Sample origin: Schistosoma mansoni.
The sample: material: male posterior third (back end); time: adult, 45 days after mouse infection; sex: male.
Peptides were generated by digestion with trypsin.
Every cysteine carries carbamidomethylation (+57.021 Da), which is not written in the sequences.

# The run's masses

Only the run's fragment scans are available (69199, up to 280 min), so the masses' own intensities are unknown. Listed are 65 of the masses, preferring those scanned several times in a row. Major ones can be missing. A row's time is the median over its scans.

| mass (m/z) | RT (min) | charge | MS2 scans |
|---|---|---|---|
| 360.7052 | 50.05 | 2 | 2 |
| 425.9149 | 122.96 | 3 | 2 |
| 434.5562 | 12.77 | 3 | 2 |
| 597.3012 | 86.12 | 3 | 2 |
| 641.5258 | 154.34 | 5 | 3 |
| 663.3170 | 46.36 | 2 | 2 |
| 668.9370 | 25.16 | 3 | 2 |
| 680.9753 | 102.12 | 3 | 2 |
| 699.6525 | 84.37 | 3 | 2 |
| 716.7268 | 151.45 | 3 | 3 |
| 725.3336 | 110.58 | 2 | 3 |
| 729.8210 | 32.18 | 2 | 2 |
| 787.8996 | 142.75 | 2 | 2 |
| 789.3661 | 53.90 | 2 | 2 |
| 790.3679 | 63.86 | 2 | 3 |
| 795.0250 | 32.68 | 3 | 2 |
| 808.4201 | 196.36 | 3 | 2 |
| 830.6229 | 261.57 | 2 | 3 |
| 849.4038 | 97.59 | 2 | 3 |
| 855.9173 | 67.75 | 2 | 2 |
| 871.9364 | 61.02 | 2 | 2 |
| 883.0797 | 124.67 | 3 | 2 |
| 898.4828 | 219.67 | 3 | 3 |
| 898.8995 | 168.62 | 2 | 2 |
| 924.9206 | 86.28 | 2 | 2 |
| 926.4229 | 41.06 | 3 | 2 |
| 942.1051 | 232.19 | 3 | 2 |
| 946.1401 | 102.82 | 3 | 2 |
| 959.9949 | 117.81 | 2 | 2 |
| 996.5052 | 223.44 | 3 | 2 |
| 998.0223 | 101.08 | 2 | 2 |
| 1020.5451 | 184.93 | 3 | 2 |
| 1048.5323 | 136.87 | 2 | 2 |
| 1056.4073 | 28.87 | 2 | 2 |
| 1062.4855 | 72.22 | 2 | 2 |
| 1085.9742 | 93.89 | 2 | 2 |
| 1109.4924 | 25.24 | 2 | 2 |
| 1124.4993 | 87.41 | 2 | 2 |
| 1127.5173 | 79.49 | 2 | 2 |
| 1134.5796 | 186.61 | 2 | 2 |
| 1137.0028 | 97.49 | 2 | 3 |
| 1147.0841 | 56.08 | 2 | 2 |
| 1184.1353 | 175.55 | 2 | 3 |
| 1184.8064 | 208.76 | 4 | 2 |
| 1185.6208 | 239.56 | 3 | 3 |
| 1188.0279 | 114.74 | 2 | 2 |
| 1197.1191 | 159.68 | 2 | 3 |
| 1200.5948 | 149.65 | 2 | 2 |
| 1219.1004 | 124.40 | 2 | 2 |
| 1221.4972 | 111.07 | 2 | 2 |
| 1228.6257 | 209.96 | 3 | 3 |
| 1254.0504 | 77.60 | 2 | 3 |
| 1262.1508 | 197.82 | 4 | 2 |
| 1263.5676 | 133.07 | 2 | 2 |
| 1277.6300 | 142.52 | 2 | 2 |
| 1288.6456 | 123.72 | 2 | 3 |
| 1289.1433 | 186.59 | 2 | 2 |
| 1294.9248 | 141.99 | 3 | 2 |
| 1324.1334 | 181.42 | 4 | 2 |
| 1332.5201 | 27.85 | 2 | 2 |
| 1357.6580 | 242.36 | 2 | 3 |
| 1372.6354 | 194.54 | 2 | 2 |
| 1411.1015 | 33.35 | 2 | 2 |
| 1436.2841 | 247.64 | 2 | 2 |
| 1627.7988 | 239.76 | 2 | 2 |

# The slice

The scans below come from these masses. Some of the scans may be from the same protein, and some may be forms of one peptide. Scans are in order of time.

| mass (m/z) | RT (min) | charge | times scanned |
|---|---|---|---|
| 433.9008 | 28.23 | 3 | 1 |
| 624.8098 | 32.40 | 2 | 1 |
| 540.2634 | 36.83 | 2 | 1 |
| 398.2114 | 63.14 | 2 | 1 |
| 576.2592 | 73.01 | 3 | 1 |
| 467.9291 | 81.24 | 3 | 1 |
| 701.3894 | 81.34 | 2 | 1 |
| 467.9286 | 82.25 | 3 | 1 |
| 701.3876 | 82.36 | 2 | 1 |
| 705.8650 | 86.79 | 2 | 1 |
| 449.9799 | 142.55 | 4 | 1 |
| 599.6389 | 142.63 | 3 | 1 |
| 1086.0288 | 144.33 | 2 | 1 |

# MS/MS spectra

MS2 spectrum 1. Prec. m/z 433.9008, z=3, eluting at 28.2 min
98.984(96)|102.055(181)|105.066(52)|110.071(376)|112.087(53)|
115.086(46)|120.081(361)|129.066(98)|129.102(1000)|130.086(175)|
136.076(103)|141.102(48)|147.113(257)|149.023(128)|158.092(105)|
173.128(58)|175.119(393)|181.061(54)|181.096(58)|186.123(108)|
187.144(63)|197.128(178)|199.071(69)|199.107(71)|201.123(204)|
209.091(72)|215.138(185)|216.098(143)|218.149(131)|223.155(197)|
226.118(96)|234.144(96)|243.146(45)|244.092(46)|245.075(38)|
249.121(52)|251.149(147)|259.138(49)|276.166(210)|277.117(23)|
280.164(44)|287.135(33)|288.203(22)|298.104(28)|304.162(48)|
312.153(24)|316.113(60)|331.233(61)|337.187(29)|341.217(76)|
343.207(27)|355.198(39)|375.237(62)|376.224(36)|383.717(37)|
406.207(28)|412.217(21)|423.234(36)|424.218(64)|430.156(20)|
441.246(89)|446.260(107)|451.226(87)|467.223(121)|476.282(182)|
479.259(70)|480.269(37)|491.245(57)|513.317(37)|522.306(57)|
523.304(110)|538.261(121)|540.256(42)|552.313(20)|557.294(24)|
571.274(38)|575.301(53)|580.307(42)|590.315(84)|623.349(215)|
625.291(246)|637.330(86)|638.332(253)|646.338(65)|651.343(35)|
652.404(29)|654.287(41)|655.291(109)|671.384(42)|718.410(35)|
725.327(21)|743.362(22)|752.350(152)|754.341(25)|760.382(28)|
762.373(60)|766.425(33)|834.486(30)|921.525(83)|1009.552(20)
Candidate peptides:
1) NKPTVNAEDLAK: almost certain
Fragment matches:
  147.113 y1
  218.149 y2
  331.233 y3
  446.260 y4
  575.301 y5
  646.338 y6
  760.382 y7
  243.146 b2
  441.246 b4
  129.102 y1-18
  130.086 y1-17
  201.123 y2-17
  557.294 y5-18
  743.362 y7-17
  226.118 b2-17
  423.234 b4-18
  424.218 b4-17
  522.306 b5-18
  637.330 b6-17
  102.055 E immonium

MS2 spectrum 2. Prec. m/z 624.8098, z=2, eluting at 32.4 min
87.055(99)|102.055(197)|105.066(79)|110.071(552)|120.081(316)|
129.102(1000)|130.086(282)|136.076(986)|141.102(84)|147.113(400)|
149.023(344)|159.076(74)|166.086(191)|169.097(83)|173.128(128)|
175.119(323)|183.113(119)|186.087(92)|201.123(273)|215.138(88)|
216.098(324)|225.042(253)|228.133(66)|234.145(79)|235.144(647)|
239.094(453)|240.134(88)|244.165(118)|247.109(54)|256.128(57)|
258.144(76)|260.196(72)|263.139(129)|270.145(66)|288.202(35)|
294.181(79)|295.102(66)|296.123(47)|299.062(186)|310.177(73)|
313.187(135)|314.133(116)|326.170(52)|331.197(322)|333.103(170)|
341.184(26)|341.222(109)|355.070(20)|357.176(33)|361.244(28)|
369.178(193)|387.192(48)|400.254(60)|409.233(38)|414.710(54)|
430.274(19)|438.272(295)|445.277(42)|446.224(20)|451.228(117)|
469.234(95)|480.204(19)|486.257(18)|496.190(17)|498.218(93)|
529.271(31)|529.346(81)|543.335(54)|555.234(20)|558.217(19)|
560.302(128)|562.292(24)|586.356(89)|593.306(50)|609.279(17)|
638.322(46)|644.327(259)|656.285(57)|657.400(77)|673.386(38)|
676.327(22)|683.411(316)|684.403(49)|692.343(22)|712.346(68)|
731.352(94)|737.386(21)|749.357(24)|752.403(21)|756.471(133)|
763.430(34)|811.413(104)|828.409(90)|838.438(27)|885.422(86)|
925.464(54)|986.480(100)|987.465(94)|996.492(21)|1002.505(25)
Candidate peptides:
1) YVTGPSPTDPSK: almost certain
Fragment matches:
  147.113 y1
  234.145 y2
  331.197 y3
  446.224 y4
  644.327 y6
  731.352 y7
  828.409 y8
  414.710 y8^2+
  885.422 y9
  986.480 y10
  263.139 b2
  129.102 y1-18
  130.086 y1-17
  313.187 y3-18
  357.176 y7-18^2+
  235.144 a2
  240.134 int. VTG-18
  256.128 int. TGP
  258.144 int. VTG
  296.123 int. PTD-18
  314.133 int. PTD
  498.218 int. PSPTD
  136.076 Y immonium

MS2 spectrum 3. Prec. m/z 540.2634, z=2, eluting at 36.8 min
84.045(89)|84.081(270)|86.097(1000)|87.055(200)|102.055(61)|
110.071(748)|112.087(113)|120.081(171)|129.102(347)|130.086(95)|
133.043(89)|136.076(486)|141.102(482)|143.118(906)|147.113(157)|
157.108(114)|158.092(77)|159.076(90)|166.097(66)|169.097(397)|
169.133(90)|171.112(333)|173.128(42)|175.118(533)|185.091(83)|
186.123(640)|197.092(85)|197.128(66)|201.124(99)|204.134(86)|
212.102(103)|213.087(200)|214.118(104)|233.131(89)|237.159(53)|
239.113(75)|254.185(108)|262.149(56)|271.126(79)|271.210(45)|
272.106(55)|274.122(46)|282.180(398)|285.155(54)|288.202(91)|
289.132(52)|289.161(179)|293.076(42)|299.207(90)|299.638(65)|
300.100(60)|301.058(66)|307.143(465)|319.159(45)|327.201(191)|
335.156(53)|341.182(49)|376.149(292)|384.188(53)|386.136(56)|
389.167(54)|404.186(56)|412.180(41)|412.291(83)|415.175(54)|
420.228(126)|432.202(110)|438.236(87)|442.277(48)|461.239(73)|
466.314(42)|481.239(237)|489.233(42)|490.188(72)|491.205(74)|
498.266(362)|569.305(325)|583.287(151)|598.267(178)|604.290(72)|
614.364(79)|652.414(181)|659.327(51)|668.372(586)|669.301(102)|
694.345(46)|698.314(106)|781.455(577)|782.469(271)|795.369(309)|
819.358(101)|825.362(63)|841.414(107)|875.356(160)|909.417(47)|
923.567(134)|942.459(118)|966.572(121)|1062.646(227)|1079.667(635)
Candidate peptides:
1) AVNPDYICK: almost certain
Fragment matches:
  147.113 y1
  307.143 y2
  420.228 y3
  583.287 y4
  698.314 y5
  795.369 y6
  909.417 y7
  171.112 b2
  285.155 b3
  129.102 y1-18
  130.086 y1-17
  289.132 y2-18
  143.118 a2
  376.149 int. PDY
  489.233 int. PDYI
  84.081 K-17 immonium
  86.097 L/I immonium
  87.055 N immonium
  133.043 C(cam) immonium
  136.076 Y immonium

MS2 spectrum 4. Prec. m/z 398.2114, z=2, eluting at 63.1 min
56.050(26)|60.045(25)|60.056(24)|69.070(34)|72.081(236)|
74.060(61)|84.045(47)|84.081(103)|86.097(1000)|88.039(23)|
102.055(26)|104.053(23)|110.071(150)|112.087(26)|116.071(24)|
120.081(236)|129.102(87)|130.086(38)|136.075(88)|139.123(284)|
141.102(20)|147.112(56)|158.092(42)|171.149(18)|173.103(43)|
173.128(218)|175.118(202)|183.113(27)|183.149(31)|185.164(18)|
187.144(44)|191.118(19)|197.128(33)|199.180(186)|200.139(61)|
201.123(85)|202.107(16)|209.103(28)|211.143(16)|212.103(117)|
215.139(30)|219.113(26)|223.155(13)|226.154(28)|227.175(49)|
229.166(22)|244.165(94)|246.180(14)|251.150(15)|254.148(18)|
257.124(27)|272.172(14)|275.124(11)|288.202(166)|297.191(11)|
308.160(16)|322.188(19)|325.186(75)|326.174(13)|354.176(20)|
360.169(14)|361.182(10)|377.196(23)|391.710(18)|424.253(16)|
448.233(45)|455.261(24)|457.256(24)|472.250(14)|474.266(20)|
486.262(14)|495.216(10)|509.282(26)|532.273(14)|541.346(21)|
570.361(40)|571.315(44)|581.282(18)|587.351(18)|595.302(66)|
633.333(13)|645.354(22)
Candidate peptides:
1) SLFAMAR: highly likely
Fragment matches:
  175.118 y1
  377.196 y3
  448.233 y4
  595.302 y5
  201.123 b2
  158.092 y1-17
  360.169 y3-17
  183.113 b2-18
  60.045 a1
  173.128 a2
  86.097 L/I immonium
  104.053 M immonium
  112.087 R-17 immonium
  120.081 F immonium

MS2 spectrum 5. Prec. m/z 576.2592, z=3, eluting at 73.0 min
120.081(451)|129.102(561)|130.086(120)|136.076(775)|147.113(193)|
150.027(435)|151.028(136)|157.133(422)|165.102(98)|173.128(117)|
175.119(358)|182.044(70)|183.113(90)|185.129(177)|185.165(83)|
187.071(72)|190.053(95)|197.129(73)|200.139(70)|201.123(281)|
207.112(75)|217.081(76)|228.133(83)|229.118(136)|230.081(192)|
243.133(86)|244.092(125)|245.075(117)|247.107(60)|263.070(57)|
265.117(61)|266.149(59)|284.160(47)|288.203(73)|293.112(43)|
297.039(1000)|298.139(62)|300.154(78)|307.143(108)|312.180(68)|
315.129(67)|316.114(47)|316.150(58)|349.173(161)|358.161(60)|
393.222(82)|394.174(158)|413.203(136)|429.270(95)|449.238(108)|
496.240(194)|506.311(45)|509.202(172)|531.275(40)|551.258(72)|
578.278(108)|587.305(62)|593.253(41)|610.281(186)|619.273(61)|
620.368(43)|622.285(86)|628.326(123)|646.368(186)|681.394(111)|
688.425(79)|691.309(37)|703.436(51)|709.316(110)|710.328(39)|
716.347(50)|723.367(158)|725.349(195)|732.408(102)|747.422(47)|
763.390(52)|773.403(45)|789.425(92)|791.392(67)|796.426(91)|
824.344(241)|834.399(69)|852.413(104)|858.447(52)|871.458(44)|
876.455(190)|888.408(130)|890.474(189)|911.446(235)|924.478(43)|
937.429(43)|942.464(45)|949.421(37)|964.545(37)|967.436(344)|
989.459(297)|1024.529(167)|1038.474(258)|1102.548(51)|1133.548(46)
Candidate peptides:
1) YM[+15.9949]DQAITYFEHHR: almost certain
Fragment matches:
  175.119 y1
  312.180 y2
  449.238 y3
  578.278 y4
  725.349 y5
  888.408 y6
  989.459 y7
  1102.548 y8
  587.305 y9^2+
  247.107 b2-64
  120.081 F immonium
  136.076 Y immonium

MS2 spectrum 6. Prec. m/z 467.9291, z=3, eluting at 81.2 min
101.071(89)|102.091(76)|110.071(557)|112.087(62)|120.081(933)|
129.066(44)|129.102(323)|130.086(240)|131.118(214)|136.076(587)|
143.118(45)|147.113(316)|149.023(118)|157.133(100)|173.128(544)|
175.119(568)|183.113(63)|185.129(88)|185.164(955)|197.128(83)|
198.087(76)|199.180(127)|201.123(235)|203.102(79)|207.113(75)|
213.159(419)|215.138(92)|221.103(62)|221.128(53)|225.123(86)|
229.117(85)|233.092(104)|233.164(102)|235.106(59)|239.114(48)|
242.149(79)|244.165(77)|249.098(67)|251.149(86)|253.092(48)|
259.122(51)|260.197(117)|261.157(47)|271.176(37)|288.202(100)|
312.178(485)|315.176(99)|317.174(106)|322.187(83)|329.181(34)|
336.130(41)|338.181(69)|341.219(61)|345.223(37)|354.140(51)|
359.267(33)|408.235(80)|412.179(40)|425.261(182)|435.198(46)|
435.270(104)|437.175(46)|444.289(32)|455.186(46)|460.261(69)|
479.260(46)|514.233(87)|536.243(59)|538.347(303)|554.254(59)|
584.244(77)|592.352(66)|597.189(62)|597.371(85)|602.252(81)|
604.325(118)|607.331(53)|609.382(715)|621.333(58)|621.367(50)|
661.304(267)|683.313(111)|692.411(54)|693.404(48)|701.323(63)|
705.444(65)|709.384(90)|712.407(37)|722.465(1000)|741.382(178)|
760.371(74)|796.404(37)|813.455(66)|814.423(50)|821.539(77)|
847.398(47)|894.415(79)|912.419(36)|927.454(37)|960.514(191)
Candidate peptides:
1) IQSIFTDHTVIK: almost certain
Fragment matches:
  147.113 y1
  260.197 y2
  359.267 y3
  597.371 y5
  960.514 y8
  242.149 b2
  329.181 b3
  129.102 y1-18
  130.086 y1-17
  225.123 b2-17
  101.071 Q immonium
  110.071 H immonium
  120.081 F immonium

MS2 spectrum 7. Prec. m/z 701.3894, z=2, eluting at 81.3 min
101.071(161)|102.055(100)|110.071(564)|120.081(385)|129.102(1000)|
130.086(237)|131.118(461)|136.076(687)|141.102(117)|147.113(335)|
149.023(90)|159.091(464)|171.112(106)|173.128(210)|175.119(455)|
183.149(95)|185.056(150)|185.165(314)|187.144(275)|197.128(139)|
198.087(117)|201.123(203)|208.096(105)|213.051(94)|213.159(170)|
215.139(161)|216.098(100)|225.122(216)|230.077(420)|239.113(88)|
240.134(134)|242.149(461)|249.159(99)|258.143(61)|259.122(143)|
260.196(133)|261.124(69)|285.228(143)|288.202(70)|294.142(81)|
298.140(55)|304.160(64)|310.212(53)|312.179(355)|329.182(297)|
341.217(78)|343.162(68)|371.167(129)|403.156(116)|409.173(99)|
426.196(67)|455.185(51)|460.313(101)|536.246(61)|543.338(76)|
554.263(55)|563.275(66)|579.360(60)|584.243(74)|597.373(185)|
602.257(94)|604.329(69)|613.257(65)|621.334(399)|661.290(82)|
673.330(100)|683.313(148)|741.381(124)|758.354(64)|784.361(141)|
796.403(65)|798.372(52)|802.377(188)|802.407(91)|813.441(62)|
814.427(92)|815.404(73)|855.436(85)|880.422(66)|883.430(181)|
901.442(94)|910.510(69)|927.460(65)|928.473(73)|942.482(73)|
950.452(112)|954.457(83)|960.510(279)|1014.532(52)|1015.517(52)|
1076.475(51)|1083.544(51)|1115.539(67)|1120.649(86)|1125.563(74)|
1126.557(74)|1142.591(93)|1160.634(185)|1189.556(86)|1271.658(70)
The same neutral mass as scan 6, at another charge and at about the same time. Recurring here: scan 6's b2, b3, y1, y2, y5 and y8.
Candidate peptides:
1) IQSIFTDHTVIK: almost certain
Fragment matches:
  147.113 y1
  260.196 y2
  460.313 y4
  597.373 y5
  813.441 y7
  960.510 y8
  1160.634 y10
  242.149 b2
  329.182 b3
  942.482 b8
  1142.591 b10
  129.102 y1-18
  130.086 y1-17
  579.360 y5-18
  1271.658 y11-17
  225.122 b2-17
  1125.563 b10-17
  563.275 b10-17^2+
  455.185 int. TDHT
  101.071 Q immonium
  110.071 H immonium
  120.081 F immonium
  1126.557 b10-17 M+1

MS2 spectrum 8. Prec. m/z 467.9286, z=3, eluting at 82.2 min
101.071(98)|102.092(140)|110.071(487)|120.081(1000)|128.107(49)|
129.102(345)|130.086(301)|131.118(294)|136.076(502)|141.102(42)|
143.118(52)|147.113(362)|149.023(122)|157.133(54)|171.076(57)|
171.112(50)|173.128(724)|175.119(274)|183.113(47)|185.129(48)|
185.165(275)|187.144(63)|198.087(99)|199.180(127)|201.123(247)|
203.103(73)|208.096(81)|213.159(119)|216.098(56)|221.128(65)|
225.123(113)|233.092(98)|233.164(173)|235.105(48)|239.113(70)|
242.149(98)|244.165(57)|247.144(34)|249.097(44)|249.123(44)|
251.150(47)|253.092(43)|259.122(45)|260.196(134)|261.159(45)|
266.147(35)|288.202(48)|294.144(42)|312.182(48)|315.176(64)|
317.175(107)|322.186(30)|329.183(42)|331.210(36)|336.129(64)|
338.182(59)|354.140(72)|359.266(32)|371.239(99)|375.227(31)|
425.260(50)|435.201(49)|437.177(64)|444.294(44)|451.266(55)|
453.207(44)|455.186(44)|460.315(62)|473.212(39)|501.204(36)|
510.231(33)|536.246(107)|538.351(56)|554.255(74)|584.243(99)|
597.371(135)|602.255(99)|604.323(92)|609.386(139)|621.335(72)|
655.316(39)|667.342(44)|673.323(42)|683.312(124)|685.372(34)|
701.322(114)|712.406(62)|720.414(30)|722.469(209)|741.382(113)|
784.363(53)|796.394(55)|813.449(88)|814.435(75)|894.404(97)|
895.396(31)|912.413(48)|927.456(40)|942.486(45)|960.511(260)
The same neutral mass as scan 7, at another charge. Recurring here: scan 7's b3, b8, y1, y2, y4, y5, y7 and y8.
Candidate peptides:
1) IQSIFTDHTVIK: almost certain
Fragment matches:
  147.113 y1
  260.196 y2
  359.266 y3
  460.315 y4
  597.371 y5
  712.406 y6
  813.449 y7
  960.511 y8
  242.149 b2
  329.183 b3
  942.486 b8
  129.102 y1-18
  130.086 y1-17
  225.123 b2-17
  336.129 int. TDH-18
  338.182 int. HTV
  354.140 int. TDH
  451.266 int. HTVI
  453.207 int. DHTV
  455.186 int. TDHT
  101.071 Q immonium
  110.071 H immonium
  120.081 F immonium

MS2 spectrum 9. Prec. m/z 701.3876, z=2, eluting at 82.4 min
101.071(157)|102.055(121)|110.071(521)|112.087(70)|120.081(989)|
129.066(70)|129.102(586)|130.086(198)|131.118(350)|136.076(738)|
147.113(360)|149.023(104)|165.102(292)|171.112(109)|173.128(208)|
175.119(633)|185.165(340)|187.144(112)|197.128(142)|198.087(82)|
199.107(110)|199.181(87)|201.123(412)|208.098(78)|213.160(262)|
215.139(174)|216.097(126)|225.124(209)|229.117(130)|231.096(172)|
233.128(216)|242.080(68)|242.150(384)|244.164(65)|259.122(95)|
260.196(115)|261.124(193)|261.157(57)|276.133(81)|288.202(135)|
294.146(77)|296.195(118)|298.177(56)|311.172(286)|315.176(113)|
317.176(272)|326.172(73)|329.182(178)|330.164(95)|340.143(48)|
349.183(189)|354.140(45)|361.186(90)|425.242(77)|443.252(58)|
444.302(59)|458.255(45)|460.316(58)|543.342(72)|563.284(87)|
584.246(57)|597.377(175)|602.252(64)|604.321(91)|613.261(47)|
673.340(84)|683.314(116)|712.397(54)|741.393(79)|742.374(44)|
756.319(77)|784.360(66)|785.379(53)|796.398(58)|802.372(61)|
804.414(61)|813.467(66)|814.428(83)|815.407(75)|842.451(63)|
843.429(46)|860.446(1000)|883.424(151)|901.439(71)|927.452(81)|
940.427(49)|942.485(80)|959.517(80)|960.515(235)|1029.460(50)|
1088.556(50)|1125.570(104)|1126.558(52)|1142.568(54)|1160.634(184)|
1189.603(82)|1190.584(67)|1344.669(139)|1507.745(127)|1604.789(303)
The same neutral mass as scan 8, at another charge and at about the same time. Recurring here: scan 8's b2, b3, y1, y2, y4, y5, y6 and y8.
Candidate peptides:
1) IQSIFTDHTVIK: almost certain
Fragment matches:
  147.113 y1
  260.196 y2
  460.316 y4
  597.377 y5
  712.397 y6
  960.515 y8
  1160.634 y10
  242.150 b2
  329.182 b3
  1142.568 b10
  129.102 y1-18
  130.086 y1-17
  225.124 b2-17
  311.172 b3-18
  425.242 b4-17
  1125.570 b10-17
  563.284 b10-17^2+
  354.140 int. TDH
  101.071 Q immonium
  110.071 H immonium
  120.081 F immonium

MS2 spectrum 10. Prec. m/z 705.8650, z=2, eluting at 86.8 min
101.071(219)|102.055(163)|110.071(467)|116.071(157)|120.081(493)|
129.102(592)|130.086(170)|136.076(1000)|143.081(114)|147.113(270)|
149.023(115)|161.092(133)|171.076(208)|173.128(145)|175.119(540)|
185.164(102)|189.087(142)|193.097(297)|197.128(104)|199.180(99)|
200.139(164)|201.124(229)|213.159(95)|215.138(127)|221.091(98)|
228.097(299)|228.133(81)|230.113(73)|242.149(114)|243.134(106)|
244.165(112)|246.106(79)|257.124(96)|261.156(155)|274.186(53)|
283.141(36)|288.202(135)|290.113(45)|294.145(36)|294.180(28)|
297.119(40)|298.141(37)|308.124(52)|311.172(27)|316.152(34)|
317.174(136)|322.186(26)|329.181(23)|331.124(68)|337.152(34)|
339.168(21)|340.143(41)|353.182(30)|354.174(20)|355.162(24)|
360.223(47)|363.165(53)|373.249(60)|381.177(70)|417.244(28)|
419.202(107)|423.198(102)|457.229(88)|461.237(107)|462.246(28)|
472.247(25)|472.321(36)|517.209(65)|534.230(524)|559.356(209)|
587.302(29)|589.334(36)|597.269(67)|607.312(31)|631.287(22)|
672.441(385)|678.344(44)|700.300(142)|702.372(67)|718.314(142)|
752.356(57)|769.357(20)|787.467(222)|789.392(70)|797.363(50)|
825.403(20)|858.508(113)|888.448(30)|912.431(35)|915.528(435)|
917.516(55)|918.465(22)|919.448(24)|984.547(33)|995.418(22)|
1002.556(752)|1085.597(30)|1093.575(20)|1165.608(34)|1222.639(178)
Candidate peptides:
1) STGYSGADISVVVR: almost certain
Fragment matches:
  175.119 y1
  274.186 y2
  373.249 y3
  472.321 y4
  559.356 y5
  672.441 y6
  787.467 y7
  858.508 y8
  915.528 y9
  1002.556 y10
  1165.608 y11
  1222.639 y12
  189.087 b2
  246.106 b3
  984.547 y10-18
  171.076 b2-18
  228.097 b3-18
  161.092 a2
  290.113 int. GYS-18
  298.141 int. DIS-18
  308.124 int. GYS
  316.152 int. DIS
  331.124 int. SGAD
  136.076 Y immonium

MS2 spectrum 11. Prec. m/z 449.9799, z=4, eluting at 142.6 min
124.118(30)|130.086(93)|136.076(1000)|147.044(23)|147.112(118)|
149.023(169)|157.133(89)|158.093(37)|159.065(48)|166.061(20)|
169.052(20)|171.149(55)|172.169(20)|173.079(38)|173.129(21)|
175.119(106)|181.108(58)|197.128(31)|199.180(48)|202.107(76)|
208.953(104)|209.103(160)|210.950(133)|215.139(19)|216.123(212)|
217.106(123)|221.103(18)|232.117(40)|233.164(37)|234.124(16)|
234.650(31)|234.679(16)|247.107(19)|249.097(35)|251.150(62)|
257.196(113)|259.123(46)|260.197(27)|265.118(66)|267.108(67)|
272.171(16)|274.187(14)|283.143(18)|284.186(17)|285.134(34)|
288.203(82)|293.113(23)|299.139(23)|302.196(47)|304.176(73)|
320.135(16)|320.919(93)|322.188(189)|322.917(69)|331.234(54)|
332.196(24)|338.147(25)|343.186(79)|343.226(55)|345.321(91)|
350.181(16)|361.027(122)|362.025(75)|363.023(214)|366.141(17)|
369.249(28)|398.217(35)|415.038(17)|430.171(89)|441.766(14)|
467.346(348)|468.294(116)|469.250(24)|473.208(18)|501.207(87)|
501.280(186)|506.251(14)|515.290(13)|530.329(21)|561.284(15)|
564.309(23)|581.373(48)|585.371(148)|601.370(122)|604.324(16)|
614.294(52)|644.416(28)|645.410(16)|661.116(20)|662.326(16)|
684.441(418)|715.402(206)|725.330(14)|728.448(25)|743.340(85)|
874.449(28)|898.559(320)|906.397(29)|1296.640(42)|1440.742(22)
Candidate peptides:
1) YYEHAIEYFIHAIK: almost certain
Fragment matches:
  147.112 y1
  260.197 y2
  331.234 y3
  468.294 y4
  234.650 y4^2+
  581.373 y5
  728.448 y6
  906.397 b7
  130.086 y1-17
  299.139 a2
  320.135 int. EHA-18
  322.188 int. HAI
  338.147 int. EHA
  398.217 int. FIH
  430.171 int. YEH
  501.207 int. YEHA
  561.284 int. YFIH
  136.076 Y immonium

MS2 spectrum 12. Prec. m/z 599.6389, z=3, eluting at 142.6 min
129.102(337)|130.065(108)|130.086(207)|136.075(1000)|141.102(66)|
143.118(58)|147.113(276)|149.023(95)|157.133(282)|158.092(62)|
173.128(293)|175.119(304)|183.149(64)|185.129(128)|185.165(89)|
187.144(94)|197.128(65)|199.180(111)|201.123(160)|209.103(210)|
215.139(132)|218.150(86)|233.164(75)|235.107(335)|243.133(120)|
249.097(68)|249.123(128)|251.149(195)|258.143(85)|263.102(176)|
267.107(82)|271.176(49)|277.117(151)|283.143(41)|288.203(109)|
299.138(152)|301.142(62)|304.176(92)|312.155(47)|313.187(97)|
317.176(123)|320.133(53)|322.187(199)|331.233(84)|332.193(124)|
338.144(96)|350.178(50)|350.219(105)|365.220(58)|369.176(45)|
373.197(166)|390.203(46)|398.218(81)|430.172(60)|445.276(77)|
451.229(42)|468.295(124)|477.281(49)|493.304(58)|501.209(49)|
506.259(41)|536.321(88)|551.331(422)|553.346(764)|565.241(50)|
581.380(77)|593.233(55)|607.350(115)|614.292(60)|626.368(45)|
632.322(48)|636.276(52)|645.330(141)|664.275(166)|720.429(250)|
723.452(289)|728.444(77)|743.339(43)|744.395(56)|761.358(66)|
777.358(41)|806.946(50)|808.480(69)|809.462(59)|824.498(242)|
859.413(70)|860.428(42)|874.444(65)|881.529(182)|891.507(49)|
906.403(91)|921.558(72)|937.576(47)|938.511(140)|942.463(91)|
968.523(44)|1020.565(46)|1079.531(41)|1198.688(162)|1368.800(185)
Same neutral mass as scan 11, in a different charge state and at about the same time. Shared peaks include that scan's b7, y1, y3, y4, y5 and y6.
Candidate peptides:
1) YYEHAIEYFIHAIK: almost certain
Fragment matches:
  147.113 y1
  331.233 y3
  468.295 y4
  581.380 y5
  728.444 y6
  891.507 y7
  1020.565 y8
  593.233 b4
  664.275 b5
  777.358 b6
  906.403 b7
  129.102 y1-18
  130.086 y1-17
  299.138 a2
  565.241 a4
  636.276 a5
  136.075 Y immonium

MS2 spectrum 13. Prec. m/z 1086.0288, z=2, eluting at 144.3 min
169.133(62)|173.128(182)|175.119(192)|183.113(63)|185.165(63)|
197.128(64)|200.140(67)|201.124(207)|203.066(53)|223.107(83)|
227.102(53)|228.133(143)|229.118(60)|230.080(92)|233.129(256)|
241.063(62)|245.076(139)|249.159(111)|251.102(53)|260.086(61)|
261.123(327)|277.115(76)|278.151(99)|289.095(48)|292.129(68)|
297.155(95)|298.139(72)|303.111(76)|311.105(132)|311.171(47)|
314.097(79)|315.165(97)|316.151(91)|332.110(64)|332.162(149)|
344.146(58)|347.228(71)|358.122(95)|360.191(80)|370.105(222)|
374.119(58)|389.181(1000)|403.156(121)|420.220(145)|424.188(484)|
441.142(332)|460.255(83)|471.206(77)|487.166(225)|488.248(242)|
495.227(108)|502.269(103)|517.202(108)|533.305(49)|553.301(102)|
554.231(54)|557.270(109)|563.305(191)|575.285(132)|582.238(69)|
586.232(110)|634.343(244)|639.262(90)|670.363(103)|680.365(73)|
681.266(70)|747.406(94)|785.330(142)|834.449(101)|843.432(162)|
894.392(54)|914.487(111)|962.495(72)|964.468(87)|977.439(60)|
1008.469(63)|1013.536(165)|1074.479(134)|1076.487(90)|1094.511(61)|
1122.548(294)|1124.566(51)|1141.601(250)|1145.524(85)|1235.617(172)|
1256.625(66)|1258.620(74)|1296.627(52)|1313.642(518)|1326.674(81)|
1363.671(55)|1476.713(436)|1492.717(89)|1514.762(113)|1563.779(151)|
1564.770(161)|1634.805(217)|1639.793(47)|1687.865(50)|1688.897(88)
Candidate peptides:
1) IYM[+15.9949]IAAEQICQSIASESLK: highly likely
Fragment matches:
  347.228 y3
  563.305 y5
  634.343 y6
  834.449 y8
  1122.548 y10
  1235.617 y11
  1363.671 y12
  1492.717 y13
  1563.779 y14
  1634.805 y15
  424.188 b3
  360.191 b3-64
  249.159 a2
  1564.770 y14 M+1

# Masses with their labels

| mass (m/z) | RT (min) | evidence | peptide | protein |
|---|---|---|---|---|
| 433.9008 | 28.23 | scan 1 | NKPTVNAEDLAK | vesicle-fusing ATPase (G4VPD0) |
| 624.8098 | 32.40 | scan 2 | YVTGPSPTDPSK | vesicle-fusing ATPase (G4VPD0) |
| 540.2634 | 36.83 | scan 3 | AVNPDYICK | Smp_014570.2 (G4VBU3) |
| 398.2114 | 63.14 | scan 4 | SLFAMAR | vesicle-fusing ATPase (G4VPD0) |
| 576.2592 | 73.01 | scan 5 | YM[+15.9949]DQAITYFEHHR | Smp_014570.2 (G4VBU3) |
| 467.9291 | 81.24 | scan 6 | IQSIFTDHTVIK | Smp_014570.2 (G4VBU3) |
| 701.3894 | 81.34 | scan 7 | IQSIFTDHTVIK | Smp_014570.2 (G4VBU3) |
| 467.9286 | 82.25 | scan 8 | IQSIFTDHTVIK | Smp_014570.2 (G4VBU3) |
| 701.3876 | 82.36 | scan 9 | IQSIFTDHTVIK | Smp_014570.2 (G4VBU3) |
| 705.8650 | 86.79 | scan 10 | STGYSGADISVVVR | vesicle-fusing ATPase (G4VPD0) |
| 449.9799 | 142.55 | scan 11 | YYEHAIEYFIHAIK | vesicle-fusing ATPase (G4VPD0) |
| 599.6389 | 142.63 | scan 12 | YYEHAIEYFIHAIK | vesicle-fusing ATPase (G4VPD0) |
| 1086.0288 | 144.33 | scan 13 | IYM[+15.9949]IAAEQICQSIASESLK | Smp_014570.2 (G4VBU3) |

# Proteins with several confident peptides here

- Scans 1, 2, 4, 10, 11 and 12: 5 peptides of vesicle-fusing ATPase (G4VPD0). These scans cover residues 28-41, 206-212, 321-334, 352-363 and 409-420 of its 433 residues.
- Scans 3, 5, 6, 7, 8, 9 and 13: 4 peptides of Smp_014570.2 (G4VBU3). These scans cover residues 63-81, 102-110, 143-154 and 181-193 of its 213 residues.